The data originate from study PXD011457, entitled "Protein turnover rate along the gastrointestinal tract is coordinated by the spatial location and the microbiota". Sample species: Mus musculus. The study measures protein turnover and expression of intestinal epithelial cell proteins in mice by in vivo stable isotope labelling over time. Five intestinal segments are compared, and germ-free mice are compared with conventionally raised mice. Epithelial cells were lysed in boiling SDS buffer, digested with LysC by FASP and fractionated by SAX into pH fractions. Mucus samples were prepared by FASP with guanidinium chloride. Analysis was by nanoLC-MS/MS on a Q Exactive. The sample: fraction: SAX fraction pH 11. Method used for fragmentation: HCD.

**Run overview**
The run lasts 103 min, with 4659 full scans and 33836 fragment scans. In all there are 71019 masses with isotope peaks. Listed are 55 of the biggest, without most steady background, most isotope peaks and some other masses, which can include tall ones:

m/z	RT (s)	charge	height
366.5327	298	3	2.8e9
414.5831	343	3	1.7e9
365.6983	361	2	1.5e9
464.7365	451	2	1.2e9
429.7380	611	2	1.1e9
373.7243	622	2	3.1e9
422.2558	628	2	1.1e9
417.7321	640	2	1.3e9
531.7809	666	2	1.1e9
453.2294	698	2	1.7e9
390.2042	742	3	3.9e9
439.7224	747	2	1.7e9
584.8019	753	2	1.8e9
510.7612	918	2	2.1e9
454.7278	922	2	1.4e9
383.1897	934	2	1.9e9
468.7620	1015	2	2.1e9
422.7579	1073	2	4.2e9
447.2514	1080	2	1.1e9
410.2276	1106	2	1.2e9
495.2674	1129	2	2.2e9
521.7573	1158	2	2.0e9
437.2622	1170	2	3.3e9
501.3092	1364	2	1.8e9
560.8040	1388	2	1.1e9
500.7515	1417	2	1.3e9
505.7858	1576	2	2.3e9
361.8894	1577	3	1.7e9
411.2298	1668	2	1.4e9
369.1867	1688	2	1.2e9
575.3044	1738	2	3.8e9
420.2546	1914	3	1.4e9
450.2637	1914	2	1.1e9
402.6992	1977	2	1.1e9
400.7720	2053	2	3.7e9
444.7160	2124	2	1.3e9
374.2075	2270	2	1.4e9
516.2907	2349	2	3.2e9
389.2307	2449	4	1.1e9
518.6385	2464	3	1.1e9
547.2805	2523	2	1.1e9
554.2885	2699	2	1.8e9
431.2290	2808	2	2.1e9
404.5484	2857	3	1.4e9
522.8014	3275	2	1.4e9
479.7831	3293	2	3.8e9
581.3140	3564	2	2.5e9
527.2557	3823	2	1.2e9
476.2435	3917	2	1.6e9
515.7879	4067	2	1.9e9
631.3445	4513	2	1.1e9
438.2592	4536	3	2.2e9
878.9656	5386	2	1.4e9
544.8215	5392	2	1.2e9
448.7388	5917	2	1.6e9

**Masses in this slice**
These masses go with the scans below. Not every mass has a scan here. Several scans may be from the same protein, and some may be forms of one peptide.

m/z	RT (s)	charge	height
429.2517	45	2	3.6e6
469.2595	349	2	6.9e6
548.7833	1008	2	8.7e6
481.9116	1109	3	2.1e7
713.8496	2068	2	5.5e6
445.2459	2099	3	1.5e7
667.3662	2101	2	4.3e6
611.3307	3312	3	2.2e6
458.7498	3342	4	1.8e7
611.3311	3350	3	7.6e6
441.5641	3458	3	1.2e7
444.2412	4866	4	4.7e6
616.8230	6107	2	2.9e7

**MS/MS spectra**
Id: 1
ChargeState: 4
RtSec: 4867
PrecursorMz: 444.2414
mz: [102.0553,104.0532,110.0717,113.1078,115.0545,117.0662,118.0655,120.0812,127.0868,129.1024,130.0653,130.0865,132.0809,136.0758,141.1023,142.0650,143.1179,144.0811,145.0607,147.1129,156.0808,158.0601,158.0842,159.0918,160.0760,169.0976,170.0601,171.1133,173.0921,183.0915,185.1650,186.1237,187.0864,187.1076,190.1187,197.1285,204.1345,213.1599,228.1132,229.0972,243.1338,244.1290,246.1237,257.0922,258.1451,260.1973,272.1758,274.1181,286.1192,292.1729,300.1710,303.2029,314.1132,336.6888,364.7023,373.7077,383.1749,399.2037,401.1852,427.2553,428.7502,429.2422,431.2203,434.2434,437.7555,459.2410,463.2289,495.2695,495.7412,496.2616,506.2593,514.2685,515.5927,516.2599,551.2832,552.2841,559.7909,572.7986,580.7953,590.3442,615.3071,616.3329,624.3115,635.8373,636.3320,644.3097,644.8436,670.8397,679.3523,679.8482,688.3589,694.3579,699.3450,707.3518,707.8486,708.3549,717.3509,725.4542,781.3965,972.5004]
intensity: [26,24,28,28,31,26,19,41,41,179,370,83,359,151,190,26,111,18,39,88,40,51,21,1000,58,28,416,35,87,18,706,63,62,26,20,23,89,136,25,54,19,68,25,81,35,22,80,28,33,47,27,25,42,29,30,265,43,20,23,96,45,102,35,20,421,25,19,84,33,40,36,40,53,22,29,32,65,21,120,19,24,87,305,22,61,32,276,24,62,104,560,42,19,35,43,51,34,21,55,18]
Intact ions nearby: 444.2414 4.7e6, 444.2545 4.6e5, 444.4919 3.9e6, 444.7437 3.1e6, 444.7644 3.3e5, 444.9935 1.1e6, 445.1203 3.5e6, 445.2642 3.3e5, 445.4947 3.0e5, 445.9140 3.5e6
Peptide candidates:
* VLWSGLEDQRRMVGK 99%
Peak annotations:
159.09: immonium W
185.17: a2
688.36: y12^2+
437.76: y7^2+
644.84: y11^2+
129.10: y1-H2O
213.16: b2
143.12: internal-GL-CO
679.85: y12-NH3^2+
429.24: y7-NH3^2+
204.13: y2
147.11: y1
616.33: y10^2+
495.27: y8^2+
130.09: y1-NH3
272.18: internal-LW-CO
559.79: y9^2+
186.12: y2-H2O
679.35: y12-H2O^2+
636.33: y11-NH3^2+
781.40: y13^2+
292.17: y7^3+
145.06: internal-SG
258.15: internal-SGL
171.11: internal-GL
551.28: y9-NH3^2+
274.12: internal-WS
300.17: internal-LW
187.11: y2-NH3
117.07: internal-SG-CO
102.06: immonium E
459.24: y12^3+
246.12: internal-WS-CO
303.20: y3
104.05: immonium M
635.84: y11-H2O^2+
434.24: y4
590.34: y5
243.13: internal-LE
972.50: y8-NH3

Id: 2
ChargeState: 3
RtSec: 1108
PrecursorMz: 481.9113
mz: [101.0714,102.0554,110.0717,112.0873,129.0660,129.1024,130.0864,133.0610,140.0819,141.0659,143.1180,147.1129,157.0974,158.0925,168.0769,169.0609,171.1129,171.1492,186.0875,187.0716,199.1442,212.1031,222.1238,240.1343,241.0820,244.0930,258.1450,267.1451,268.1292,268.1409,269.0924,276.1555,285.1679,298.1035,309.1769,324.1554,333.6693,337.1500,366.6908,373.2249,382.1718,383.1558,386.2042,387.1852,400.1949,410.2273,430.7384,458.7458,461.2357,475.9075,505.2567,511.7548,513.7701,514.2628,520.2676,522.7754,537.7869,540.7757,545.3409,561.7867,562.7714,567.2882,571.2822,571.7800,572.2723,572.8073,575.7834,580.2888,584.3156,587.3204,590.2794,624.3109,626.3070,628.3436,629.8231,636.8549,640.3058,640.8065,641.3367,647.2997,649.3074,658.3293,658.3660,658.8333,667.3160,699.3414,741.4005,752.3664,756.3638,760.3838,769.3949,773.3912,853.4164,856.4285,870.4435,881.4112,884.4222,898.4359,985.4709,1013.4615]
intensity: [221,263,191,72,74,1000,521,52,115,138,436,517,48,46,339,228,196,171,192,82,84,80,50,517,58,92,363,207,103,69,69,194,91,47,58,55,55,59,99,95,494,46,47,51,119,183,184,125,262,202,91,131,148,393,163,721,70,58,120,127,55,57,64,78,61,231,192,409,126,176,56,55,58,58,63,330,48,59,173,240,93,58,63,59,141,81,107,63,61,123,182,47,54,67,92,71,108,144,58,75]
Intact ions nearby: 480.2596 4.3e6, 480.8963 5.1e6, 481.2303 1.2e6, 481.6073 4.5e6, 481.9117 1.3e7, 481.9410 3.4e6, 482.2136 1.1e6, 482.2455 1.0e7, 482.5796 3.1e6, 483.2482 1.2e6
Peptide candidates:
* QGVDQRLGEGQEK 99%
Peak annotations:
129.10: y1-H2O
522.78: y9^2+
130.09: y1-NH3
147.11: y1
382.17: b4-H2O
143.12: internal-LG-CO
580.29: y10^2+
514.26: y9-NH3^2+
258.15: y2-H2O
168.08: b2-H2O
102.06: immonium E
461.24: y4
647.30: y6
169.06: b2-NH3
101.07: a1
267.15: b3-H2O
475.91: p-H2O^3+
171.11: internal-LG
276.16: y2
186.09: b2
575.78: b11-H2O^2+
513.77: y9-H2O^2+
667.32: b6-NH3
511.75: b10-H2O^2+
458.75: y8^2+
760.38: y7
400.19: internal-DQR
268.13: b3-NH3
649.31: b12^2+
244.09: internal-DQ
285.17: internal-QR
187.07: internal-GE
571.78: y10-NH3^2+
112.09: immonium R-NH3
571.28: y10-H2O^2+
629.82: y11^2+
572.27: y5-H2O
658.83: y12^2+ M+1
640.81: b12-H2O^2+ M+1
658.33: y12^2+
590.28: y5
324.16: y6^2+
333.67: b6-H2O^2+
387.19: y3-NH3
640.31: b12-H2O^2+
157.10: internal-GV
386.20: y3-H2O
383.16: b4-NH3
158.09: a2

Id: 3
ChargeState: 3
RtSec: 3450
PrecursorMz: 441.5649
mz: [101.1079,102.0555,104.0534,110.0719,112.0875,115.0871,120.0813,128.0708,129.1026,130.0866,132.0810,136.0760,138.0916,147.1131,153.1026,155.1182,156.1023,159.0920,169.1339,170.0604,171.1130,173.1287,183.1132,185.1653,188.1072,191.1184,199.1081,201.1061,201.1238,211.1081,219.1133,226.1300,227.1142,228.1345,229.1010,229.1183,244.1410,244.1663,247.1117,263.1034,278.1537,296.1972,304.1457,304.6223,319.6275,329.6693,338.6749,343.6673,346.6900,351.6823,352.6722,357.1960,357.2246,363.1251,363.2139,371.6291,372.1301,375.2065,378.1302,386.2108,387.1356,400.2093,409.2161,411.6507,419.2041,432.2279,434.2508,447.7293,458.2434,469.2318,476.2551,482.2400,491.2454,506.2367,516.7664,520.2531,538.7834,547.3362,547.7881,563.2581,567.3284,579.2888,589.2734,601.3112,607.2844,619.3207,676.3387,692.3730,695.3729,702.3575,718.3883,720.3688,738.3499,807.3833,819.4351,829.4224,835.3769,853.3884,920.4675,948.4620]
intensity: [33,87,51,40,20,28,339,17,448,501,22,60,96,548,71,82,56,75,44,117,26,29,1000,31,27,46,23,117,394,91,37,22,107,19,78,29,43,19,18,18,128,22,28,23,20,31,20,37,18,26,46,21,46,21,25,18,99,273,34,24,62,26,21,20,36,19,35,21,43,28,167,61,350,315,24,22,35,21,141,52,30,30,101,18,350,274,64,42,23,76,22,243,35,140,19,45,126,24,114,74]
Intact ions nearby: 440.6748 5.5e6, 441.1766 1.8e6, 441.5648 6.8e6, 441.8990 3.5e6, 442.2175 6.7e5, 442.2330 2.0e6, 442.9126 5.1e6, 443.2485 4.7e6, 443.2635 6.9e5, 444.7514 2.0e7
Peptide candidates:
* EVISRFDTPMK 99%
Peak annotations:
147.11: y1
130.09: y1-NH3
129.10: y1-H2O
201.12: a2
491.25: y8^2+
120.08: immonium F
506.24: internal-SRFD
375.21: y3
476.26: y4
547.79: y9^2+
278.15: y2
211.11: b2-H2O
102.06: a1
482.24: y8-H2O^2+
104.05: immonium M
357.22: internal-ISR
829.42: b7-H2O
458.24: y4-H2O
419.20: internal-RFD
538.78: y9-H2O^2+
738.35: y6
101.11: immonium K
567.33: b5-H2O
229.12: b2
188.11: y3^2+
520.25: internal-RFDT
357.20: y3-H2O
447.73: y7^2+
112.09: immonium R-NH3

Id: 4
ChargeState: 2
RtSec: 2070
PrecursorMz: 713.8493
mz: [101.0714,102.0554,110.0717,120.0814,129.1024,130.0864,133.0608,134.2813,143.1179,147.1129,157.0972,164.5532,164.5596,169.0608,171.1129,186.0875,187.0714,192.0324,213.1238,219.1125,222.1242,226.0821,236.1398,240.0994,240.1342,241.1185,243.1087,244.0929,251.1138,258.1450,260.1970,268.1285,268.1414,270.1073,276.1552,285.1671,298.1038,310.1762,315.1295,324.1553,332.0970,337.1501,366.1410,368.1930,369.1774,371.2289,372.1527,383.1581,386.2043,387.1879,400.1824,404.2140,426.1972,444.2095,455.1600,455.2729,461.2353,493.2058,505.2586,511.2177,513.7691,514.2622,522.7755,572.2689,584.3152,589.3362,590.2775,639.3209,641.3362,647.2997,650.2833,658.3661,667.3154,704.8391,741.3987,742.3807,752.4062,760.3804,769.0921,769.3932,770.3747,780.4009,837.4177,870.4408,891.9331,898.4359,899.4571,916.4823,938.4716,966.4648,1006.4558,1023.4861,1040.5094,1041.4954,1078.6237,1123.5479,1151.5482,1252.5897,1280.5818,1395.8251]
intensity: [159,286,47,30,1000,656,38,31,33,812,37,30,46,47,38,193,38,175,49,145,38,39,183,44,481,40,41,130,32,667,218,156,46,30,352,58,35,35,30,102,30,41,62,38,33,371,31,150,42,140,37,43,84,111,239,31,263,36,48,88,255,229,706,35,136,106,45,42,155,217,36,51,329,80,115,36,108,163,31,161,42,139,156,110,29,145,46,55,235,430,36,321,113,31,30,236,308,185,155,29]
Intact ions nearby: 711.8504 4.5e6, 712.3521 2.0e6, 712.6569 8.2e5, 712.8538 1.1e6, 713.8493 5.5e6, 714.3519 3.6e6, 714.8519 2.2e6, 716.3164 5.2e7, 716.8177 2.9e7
Against scan 2, this peptide measures about 17.03 Da lighter. The peaks in common include that scan's y1, y2, y4, y5, y6, y6^2+, y7 and y9^2+. Moved by the same mass: scan 2's b2 to 169.06.
Peptide candidates:
* [Gln->pyro-Glu]-QGVDQRLGEGQEK 99%
Peak annotations:
129.10: y1-H2O
147.11: y1
522.78: y9^2+
258.15: y2-H2O
130.09: y1-NH3
240.13: a3
966.46: b9
276.16: y2
667.32: b6
1023.49: b10
1151.55: b11
102.06: immonium E
461.24: y4
513.77: y9-H2O^2+
1123.55: a11
938.47: a9
514.26: y9-NH3^2+
647.30: y6
186.09: internal-GQ
1252.59: a12
760.38: y7
101.07: immonium Q
837.42: b8
268.13: b3
1280.58: b12
383.16: b4
387.19: y3-NH3
780.40: b7
244.09: internal-DQ
444.21: y4-NH3
752.41: a7
324.16: y6^2+
511.22: b5
704.84: p-H2O^2+
285.17: internal-QR
916.48: y8
169.06: b2
899.46: y8-NH3
590.28: y5
404.21: y3
639.32: a6
386.20: y3-H2O
171.11: internal-LG
187.07: internal-GE
400.18: internal-GVDQ
157.10: internal-GV
650.28: b6-NH3
493.21: b5-H2O
1006.46: b10-NH3
572.27: y5-H2O
143.12: internal-LG-CO
455.27: internal-QRLG
372.15: internal-GEGQ
315.13: internal-EGQ

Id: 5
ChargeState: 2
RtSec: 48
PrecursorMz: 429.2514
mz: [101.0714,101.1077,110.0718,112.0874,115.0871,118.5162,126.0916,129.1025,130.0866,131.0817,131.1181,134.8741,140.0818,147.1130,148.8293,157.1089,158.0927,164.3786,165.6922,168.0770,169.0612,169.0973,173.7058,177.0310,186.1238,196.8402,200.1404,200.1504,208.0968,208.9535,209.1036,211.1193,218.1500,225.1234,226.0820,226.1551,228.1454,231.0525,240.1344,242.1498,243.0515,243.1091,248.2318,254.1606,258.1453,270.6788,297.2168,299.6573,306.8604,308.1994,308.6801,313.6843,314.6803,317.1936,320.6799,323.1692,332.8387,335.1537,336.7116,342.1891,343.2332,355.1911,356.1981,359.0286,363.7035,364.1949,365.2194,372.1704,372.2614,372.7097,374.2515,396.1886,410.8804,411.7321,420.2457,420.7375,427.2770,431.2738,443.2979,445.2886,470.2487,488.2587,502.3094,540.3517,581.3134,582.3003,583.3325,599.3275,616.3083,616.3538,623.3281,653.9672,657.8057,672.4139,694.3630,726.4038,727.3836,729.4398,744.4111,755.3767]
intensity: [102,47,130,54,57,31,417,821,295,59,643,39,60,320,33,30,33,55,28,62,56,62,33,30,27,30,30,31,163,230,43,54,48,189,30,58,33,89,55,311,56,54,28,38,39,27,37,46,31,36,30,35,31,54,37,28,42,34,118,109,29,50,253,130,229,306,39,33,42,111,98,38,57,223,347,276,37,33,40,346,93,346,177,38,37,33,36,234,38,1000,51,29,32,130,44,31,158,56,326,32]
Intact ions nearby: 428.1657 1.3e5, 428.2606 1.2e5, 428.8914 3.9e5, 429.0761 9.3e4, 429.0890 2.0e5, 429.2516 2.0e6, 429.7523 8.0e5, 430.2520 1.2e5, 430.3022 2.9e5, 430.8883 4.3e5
Peptide candidates:
* LQNARQK 99%
Peak annotations:
616.35: y5
129.10: y1-H2O
420.25: p-H2O^2+
744.41: y6
147.11: y1
242.15: b2
364.19: y6-NH3^2+
130.09: y1-NH3
420.74: p-NH3^2+
599.33: y5-NH3
225.12: b2-NH3
502.31: y4
727.38: y6-NH3
372.71: y6^2+
342.19: internal-NAR
101.07: immonium Q
470.25: internal-QNAR
112.09: immonium R-NH3
101.11: immonium K
694.36: b6-NH3
258.15: y2-NH3
583.33: b5
431.27: y3
308.68: y5^2+

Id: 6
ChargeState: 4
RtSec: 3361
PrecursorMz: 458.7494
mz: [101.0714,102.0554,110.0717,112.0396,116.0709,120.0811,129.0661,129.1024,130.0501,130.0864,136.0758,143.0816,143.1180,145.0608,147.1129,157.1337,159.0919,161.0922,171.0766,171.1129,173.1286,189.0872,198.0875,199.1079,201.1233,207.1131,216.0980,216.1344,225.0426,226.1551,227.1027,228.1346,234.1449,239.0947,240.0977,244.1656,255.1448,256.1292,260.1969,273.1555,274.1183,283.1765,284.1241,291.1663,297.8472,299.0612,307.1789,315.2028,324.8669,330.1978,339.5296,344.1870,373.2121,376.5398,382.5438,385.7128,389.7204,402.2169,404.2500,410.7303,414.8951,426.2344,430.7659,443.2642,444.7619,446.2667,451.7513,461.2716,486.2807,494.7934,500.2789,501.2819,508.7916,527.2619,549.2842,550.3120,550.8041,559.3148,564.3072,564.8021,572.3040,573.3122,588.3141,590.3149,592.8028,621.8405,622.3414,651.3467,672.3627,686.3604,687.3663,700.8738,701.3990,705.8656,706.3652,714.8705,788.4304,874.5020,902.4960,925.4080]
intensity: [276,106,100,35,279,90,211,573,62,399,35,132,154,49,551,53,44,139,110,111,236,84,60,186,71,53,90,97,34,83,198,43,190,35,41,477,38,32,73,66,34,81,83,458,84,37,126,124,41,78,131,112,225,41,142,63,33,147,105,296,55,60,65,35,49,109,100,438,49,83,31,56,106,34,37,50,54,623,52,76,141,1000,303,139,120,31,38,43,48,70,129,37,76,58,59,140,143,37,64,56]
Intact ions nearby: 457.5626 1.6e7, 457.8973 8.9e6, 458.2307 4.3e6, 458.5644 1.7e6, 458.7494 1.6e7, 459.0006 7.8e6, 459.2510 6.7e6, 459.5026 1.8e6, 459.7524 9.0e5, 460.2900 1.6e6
Peptide candidates:
* [Acetyl]-SQHRLRVPEPEGLGSK 99%
Peak annotations:
573.31: b9^2+
129.10: y1-H2O
147.11: y1
291.17: y3
461.27: y5
130.09: y1-NH3
410.73: b6^2+
101.07: immonium Q
227.10: internal-PE
234.14: y2
199.11: internal-PE-CO
143.12: internal-GL-CO
402.22: b6-NH3^2+
382.54: b9^3+
572.30: y6-H2O
714.87: b12^2+
590.31: y6
339.53: b8^3+
687.37: y7
307.18: b7^3+
344.19: y7^2+
171.11: internal-GL
102.06: a1
508.79: b8^2+
404.25: y4
451.75: b7-NH3^2+
110.07: immonium H
216.13: y2-H2O
284.12: internal-PEG
564.80: b9-NH3^2+
686.36: b11^2+
273.16: y3-H2O
902.50: b7-NH3
130.05: b1
198.09: b3^2+
706.37: b12-H2O^2+ M+1
705.87: b12-H2O^2+
414.90: b10^3+
564.31: b9-H2O^2+
145.06: internal-GS
228.13: internal-GLG
240.10: b2-H2O
622.34: b10^2+ M+1
443.26: y5-H2O
621.84: b10^2+
500.28: b8-NH3^2+

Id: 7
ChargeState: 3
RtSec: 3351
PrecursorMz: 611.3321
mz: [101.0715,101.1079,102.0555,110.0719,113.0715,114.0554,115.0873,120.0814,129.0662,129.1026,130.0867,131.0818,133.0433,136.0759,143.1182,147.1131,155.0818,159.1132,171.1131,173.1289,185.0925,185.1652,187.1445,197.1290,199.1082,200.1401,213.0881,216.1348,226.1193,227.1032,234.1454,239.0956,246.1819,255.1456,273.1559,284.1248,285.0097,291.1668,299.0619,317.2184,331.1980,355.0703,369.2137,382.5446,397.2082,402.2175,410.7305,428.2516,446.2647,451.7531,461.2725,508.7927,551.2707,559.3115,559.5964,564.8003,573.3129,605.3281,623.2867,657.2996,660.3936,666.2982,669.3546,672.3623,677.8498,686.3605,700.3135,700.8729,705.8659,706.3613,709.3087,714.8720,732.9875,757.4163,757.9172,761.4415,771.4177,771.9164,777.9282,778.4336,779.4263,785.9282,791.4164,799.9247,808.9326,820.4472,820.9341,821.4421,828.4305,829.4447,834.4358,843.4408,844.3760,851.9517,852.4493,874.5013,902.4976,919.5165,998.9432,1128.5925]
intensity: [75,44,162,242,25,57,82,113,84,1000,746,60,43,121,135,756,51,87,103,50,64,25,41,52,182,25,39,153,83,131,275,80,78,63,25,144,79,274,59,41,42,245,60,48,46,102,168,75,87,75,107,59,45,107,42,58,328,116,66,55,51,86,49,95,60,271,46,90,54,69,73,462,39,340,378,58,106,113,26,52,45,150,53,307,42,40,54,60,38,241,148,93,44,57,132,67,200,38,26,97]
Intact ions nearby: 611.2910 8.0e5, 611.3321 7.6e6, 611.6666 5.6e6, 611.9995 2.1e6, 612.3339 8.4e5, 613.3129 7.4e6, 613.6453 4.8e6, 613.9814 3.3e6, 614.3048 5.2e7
The same neutral mass as scan 6, in a different charge state and at about the same time. Shared peaks include that scan's b8^2+, b9^2+, b11^2+, b12^2+, y1, y2, y3 and y5.
Peptide candidates:
* [Acetyl]-SQHRLRVPEPEGLGSK 99%
Peak annotations:
129.10: y1-H2O
147.11: y1
130.09: y1-NH3
714.87: b12^2+
573.31: b9^2+
799.92: b14^2+
234.15: y2
291.17: y3
686.36: b11^2+
110.07: immonium H
902.50: b7-NH3
199.11: internal-PE-CO
410.73: b6^2+
102.06: a1
216.13: y2-H2O
834.44: b15-H2O^2+
284.12: internal-PEG
143.12: internal-GL-CO
227.10: internal-PE
605.33: p-H2O^3+
771.92: b13^2+ M+1
461.27: y5
771.42: b13^2+
171.11: internal-GL
402.22: b6-NH3^2+
1128.59: b9-NH3
843.44: b15^2+
451.75: b7-NH3^2+
101.07: immonium Q
706.36: b12-NH3^2+
677.85: b11-NH3^2+
508.79: b8^2+
564.80: b9-NH3^2+
705.87: b12-H2O^2+
791.42: b14-NH3^2+
197.13: internal-VP
669.35: y7-H2O
397.21: internal-PEGL
779.43: y14-NH3^2+
551.27: b4
101.11: immonium K
820.45: b6
919.52: b7
273.16: y3-H2O

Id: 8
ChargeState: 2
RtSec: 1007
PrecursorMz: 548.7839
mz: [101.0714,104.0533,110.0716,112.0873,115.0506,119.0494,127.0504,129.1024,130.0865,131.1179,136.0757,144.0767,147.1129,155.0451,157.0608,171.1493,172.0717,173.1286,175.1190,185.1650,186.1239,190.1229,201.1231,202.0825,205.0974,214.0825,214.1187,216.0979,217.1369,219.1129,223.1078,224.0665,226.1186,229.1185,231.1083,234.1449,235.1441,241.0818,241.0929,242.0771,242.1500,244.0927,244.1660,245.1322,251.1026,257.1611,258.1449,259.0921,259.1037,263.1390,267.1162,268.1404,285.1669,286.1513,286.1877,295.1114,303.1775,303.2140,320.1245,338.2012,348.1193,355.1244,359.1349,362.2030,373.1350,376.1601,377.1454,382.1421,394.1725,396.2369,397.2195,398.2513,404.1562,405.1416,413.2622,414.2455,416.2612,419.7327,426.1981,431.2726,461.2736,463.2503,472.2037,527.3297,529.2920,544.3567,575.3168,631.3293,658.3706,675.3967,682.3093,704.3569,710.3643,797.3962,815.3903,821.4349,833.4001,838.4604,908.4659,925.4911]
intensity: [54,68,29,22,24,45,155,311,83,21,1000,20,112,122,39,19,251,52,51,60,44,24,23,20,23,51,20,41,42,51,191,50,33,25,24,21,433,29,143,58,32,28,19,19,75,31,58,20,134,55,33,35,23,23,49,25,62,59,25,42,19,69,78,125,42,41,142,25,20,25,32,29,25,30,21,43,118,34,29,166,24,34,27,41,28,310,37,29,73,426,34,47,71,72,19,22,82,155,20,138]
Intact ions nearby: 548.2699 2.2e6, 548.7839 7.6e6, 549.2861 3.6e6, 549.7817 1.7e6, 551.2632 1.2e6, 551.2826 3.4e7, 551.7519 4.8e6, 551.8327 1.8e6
Peptide candidates:
* GNSYMIQRK 99%
Peak annotations:
136.08: immonium Y
675.40: y5
129.10: y1-H2O
544.36: y4
172.07: b2
223.11: internal-SY-CO
431.27: y3
838.46: y6
241.09: b3-H2O
925.49: y7
259.10: b3
155.05: b2-NH3
147.11: y1
130.09: y1-NH3
251.10: internal-SY
658.37: y5-NH3
104.05: immonium M
303.21: y2
242.08: b3-NH3
101.07: immonium Q
286.19: y2-NH3
414.25: y3-NH3
217.14: internal-MI-CO
338.20: y5^2+
527.33: y4-NH3
419.73: y6^2+
463.25: y7^2+
267.12: internal-YM-CO
242.15: internal-IQ
405.14: b4-NH3
398.25: internal-IQR
529.29: internal-MIQR
382.14: internal-SYM
404.16: b4-H2O
295.11: internal-YM
231.11: a3
285.17: internal-QR
112.09: immonium R-NH3
821.43: y6-NH3
413.26: y3-H2O
908.47: y7-NH3
144.08: a2
202.08: internal-NS
245.13: internal-MI

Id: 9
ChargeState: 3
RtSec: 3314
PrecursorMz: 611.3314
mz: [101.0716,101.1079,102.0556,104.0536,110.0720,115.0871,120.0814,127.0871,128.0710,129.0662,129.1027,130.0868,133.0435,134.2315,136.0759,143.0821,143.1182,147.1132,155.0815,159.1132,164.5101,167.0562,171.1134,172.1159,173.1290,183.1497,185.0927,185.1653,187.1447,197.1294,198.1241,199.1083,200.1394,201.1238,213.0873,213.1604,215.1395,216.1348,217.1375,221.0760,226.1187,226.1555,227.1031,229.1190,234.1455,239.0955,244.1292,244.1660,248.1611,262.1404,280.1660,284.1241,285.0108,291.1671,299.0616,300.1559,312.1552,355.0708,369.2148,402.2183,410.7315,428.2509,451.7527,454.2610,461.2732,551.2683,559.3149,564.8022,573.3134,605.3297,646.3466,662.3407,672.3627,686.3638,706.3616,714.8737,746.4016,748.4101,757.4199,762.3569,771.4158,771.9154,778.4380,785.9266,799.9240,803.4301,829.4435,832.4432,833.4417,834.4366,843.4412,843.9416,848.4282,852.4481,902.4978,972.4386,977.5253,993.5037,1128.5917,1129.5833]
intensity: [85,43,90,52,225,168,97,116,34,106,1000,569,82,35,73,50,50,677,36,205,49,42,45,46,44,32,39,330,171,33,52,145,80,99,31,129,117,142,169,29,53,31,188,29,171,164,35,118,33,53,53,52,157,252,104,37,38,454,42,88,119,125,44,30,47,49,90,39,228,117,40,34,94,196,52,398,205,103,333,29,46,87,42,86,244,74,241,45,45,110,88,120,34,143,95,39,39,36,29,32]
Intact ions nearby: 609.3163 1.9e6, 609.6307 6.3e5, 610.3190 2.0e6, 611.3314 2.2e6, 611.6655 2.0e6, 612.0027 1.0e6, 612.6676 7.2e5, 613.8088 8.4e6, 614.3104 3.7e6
The same precursor as scan 7. Shared peaks include scan 7's b12^2+, b13^2+, b14^2+, b15^2+, y1, y2, y3 and y5.
Peptide candidates:
* [Acetyl]-SQHRLRVPEPEGLGSK 99%
Peak annotations:
129.10: y1-H2O
147.11: y1
130.09: y1-NH3
714.87: b12^2+
291.17: y3
799.92: b14^2+
573.31: b9^2+
110.07: immonium H
686.36: b11^2+
234.15: y2
216.13: y2-H2O
843.94: b15^2+ M+1
410.73: b6^2+
605.33: p-H2O^3+
834.44: b15-H2O^2+
902.50: b7-NH3
102.06: a1
843.44: b15^2+
402.22: b6-NH3^2+
101.07: immonium Q
803.43: b6-NH3
284.12: internal-PEG
706.36: b12-NH3^2+
551.27: b4
461.27: y5
771.42: b13^2+
451.75: b7-NH3^2+
101.11: immonium K
646.35: b5-H2O
564.80: b9-NH3^2+
300.16: internal-EGL
1128.59: b9-NH3

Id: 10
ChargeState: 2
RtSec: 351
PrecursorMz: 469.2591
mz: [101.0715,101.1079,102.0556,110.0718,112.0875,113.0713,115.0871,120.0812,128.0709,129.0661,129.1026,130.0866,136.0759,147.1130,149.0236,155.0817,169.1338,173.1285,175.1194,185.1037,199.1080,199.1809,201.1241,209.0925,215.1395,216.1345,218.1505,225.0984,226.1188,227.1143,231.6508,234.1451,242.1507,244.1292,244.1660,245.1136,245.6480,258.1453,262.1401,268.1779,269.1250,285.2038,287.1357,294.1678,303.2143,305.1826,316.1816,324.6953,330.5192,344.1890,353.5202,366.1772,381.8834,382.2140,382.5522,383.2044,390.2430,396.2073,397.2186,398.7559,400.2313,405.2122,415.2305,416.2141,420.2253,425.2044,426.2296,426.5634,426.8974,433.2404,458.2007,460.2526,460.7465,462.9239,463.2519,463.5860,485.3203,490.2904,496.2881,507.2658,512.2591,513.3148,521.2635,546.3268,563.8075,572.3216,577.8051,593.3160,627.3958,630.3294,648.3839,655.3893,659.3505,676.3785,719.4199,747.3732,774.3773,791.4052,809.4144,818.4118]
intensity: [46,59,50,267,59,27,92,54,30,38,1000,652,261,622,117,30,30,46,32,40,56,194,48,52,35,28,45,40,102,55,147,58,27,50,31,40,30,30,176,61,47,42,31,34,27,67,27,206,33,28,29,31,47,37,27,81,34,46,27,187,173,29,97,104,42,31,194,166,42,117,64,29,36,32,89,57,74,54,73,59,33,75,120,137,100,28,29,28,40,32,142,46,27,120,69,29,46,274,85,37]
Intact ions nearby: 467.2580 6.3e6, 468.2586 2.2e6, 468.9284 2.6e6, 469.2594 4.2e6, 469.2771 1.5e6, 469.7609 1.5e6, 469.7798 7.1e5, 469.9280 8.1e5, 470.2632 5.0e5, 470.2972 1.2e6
Peptide candidates:
* KRDIYDK 99%
Peak annotations:
129.10: y1-H2O
130.09: y1-NH3
147.11: y1
791.41: b6
136.08: immonium Y
262.14: y2
400.23: b3
648.38: a5
521.26: y4-NH3
676.38: b5
809.41: y6
383.20: b3-NH3
513.31: b4
485.32: a4
496.29: b4-NH3
268.18: b2-NH3
112.09: immonium R-NH3
101.11: a1
244.13: y2-H2O
774.38: b6-NH3
396.21: b6^2+
285.20: b2
245.11: y2-NH3
460.75: p-NH3^2+
425.20: y3
405.21: y6^2+
460.25: p-H2O^2+
659.35: b5-NH3

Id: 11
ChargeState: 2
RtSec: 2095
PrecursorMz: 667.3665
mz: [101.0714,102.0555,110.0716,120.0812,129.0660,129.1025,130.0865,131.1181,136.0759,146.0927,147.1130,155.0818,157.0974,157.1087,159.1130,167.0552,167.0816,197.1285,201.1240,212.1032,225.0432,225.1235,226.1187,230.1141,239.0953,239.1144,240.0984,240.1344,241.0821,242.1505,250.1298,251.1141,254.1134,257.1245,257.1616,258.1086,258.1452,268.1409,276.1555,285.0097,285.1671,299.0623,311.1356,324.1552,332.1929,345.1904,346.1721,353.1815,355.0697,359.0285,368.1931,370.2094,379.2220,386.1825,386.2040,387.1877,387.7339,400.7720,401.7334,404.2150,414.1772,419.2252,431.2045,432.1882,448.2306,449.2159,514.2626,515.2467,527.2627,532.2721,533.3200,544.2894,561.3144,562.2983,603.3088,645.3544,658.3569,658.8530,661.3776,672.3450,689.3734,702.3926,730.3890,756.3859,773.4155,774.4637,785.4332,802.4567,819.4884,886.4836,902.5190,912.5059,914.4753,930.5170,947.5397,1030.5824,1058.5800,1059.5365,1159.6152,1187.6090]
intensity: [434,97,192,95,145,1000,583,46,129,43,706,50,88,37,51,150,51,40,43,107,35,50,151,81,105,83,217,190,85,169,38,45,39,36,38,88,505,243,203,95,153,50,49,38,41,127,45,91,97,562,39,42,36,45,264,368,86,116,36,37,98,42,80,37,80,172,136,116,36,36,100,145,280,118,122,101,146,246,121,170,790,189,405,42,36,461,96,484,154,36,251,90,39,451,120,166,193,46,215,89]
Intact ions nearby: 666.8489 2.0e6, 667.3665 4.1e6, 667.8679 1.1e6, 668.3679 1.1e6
Peptide candidates:
* QRYLQLQQEK 99%
Peak annotations:
129.10: y1-H2O
689.37: b5
147.11: y1
130.09: y1-NH3
258.15: y2-H2O
802.46: b6
774.46: a6
930.52: b7
101.07: a1
387.19: y3-NH3
561.31: b4
386.20: y3-H2O
902.52: a7
658.85: p-NH3^2+
268.14: b2-NH3
240.10: internal-QE-H2O
1159.62: a9
276.16: y2
1058.58: b8
672.35: b5-NH3
242.15: internal-LQ
1030.58: a8
285.17: b2
658.36: p-H2O^2+
544.29: b4-NH3
514.26: y4-H2O
136.08: immonium Y
345.19: b5^2+
661.38: a5
515.25: y4-NH3
645.35: y5
533.32: a4
102.06: immonium E
785.43: b6-NH3
912.51: b7-H2O
1187.61: b9
258.11: internal-QE
230.11: internal-QE-CO
448.23: b3
431.20: b3-NH3
370.21: internal-QLQ
756.39: y6-NH3
404.22: y3
532.27: y4
773.42: y6
401.73: b6^2+
257.12: internal-QQ

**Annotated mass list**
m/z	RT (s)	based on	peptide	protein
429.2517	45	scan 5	LQNARQK	Plin3
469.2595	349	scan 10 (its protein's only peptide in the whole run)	KRDIYDK	Dnajb6 (or a close relative) (rests on one peptide)
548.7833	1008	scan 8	GNSYMIQRK	Itga3
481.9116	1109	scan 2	QGVDQRLGEGQEK	Plin3
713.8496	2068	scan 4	[Gln->pyro-Glu]-QGVDQRLGEGQEK	Plin3
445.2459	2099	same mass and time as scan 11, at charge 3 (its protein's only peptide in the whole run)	QRYLQLQQEK	Golim4 (rests on one peptide)
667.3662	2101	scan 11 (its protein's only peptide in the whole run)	QRYLQLQQEK	Golim4 (rests on one peptide)
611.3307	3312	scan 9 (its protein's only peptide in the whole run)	[Acetyl]-SQHRLRVPEPEGLGSK	Plec (rests on one peptide)
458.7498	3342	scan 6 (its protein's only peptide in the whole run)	[Acetyl]-SQHRLRVPEPEGLGSK	Plec (rests on one peptide)
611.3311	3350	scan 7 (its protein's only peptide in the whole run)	[Acetyl]-SQHRLRVPEPEGLGSK	Plec (rests on one peptide)
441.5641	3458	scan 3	EVISRFDTPMK	Man2b1
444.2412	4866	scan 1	VLWSGLEDQRRMVGK	Itga3
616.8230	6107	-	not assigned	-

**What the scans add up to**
- Scans 1 and 8: 2 peptides of Integrin alpha-3 (Itga3, Q62470). These scans cover residues 147-161 and 222-230 of its 1053 residues.
- Scans 2, 4 and 5: 2 peptides of Perilipin-3 (Plin3, Q9DBG5). These scans cover residues 262-268 and 288-300 of its 437 residues.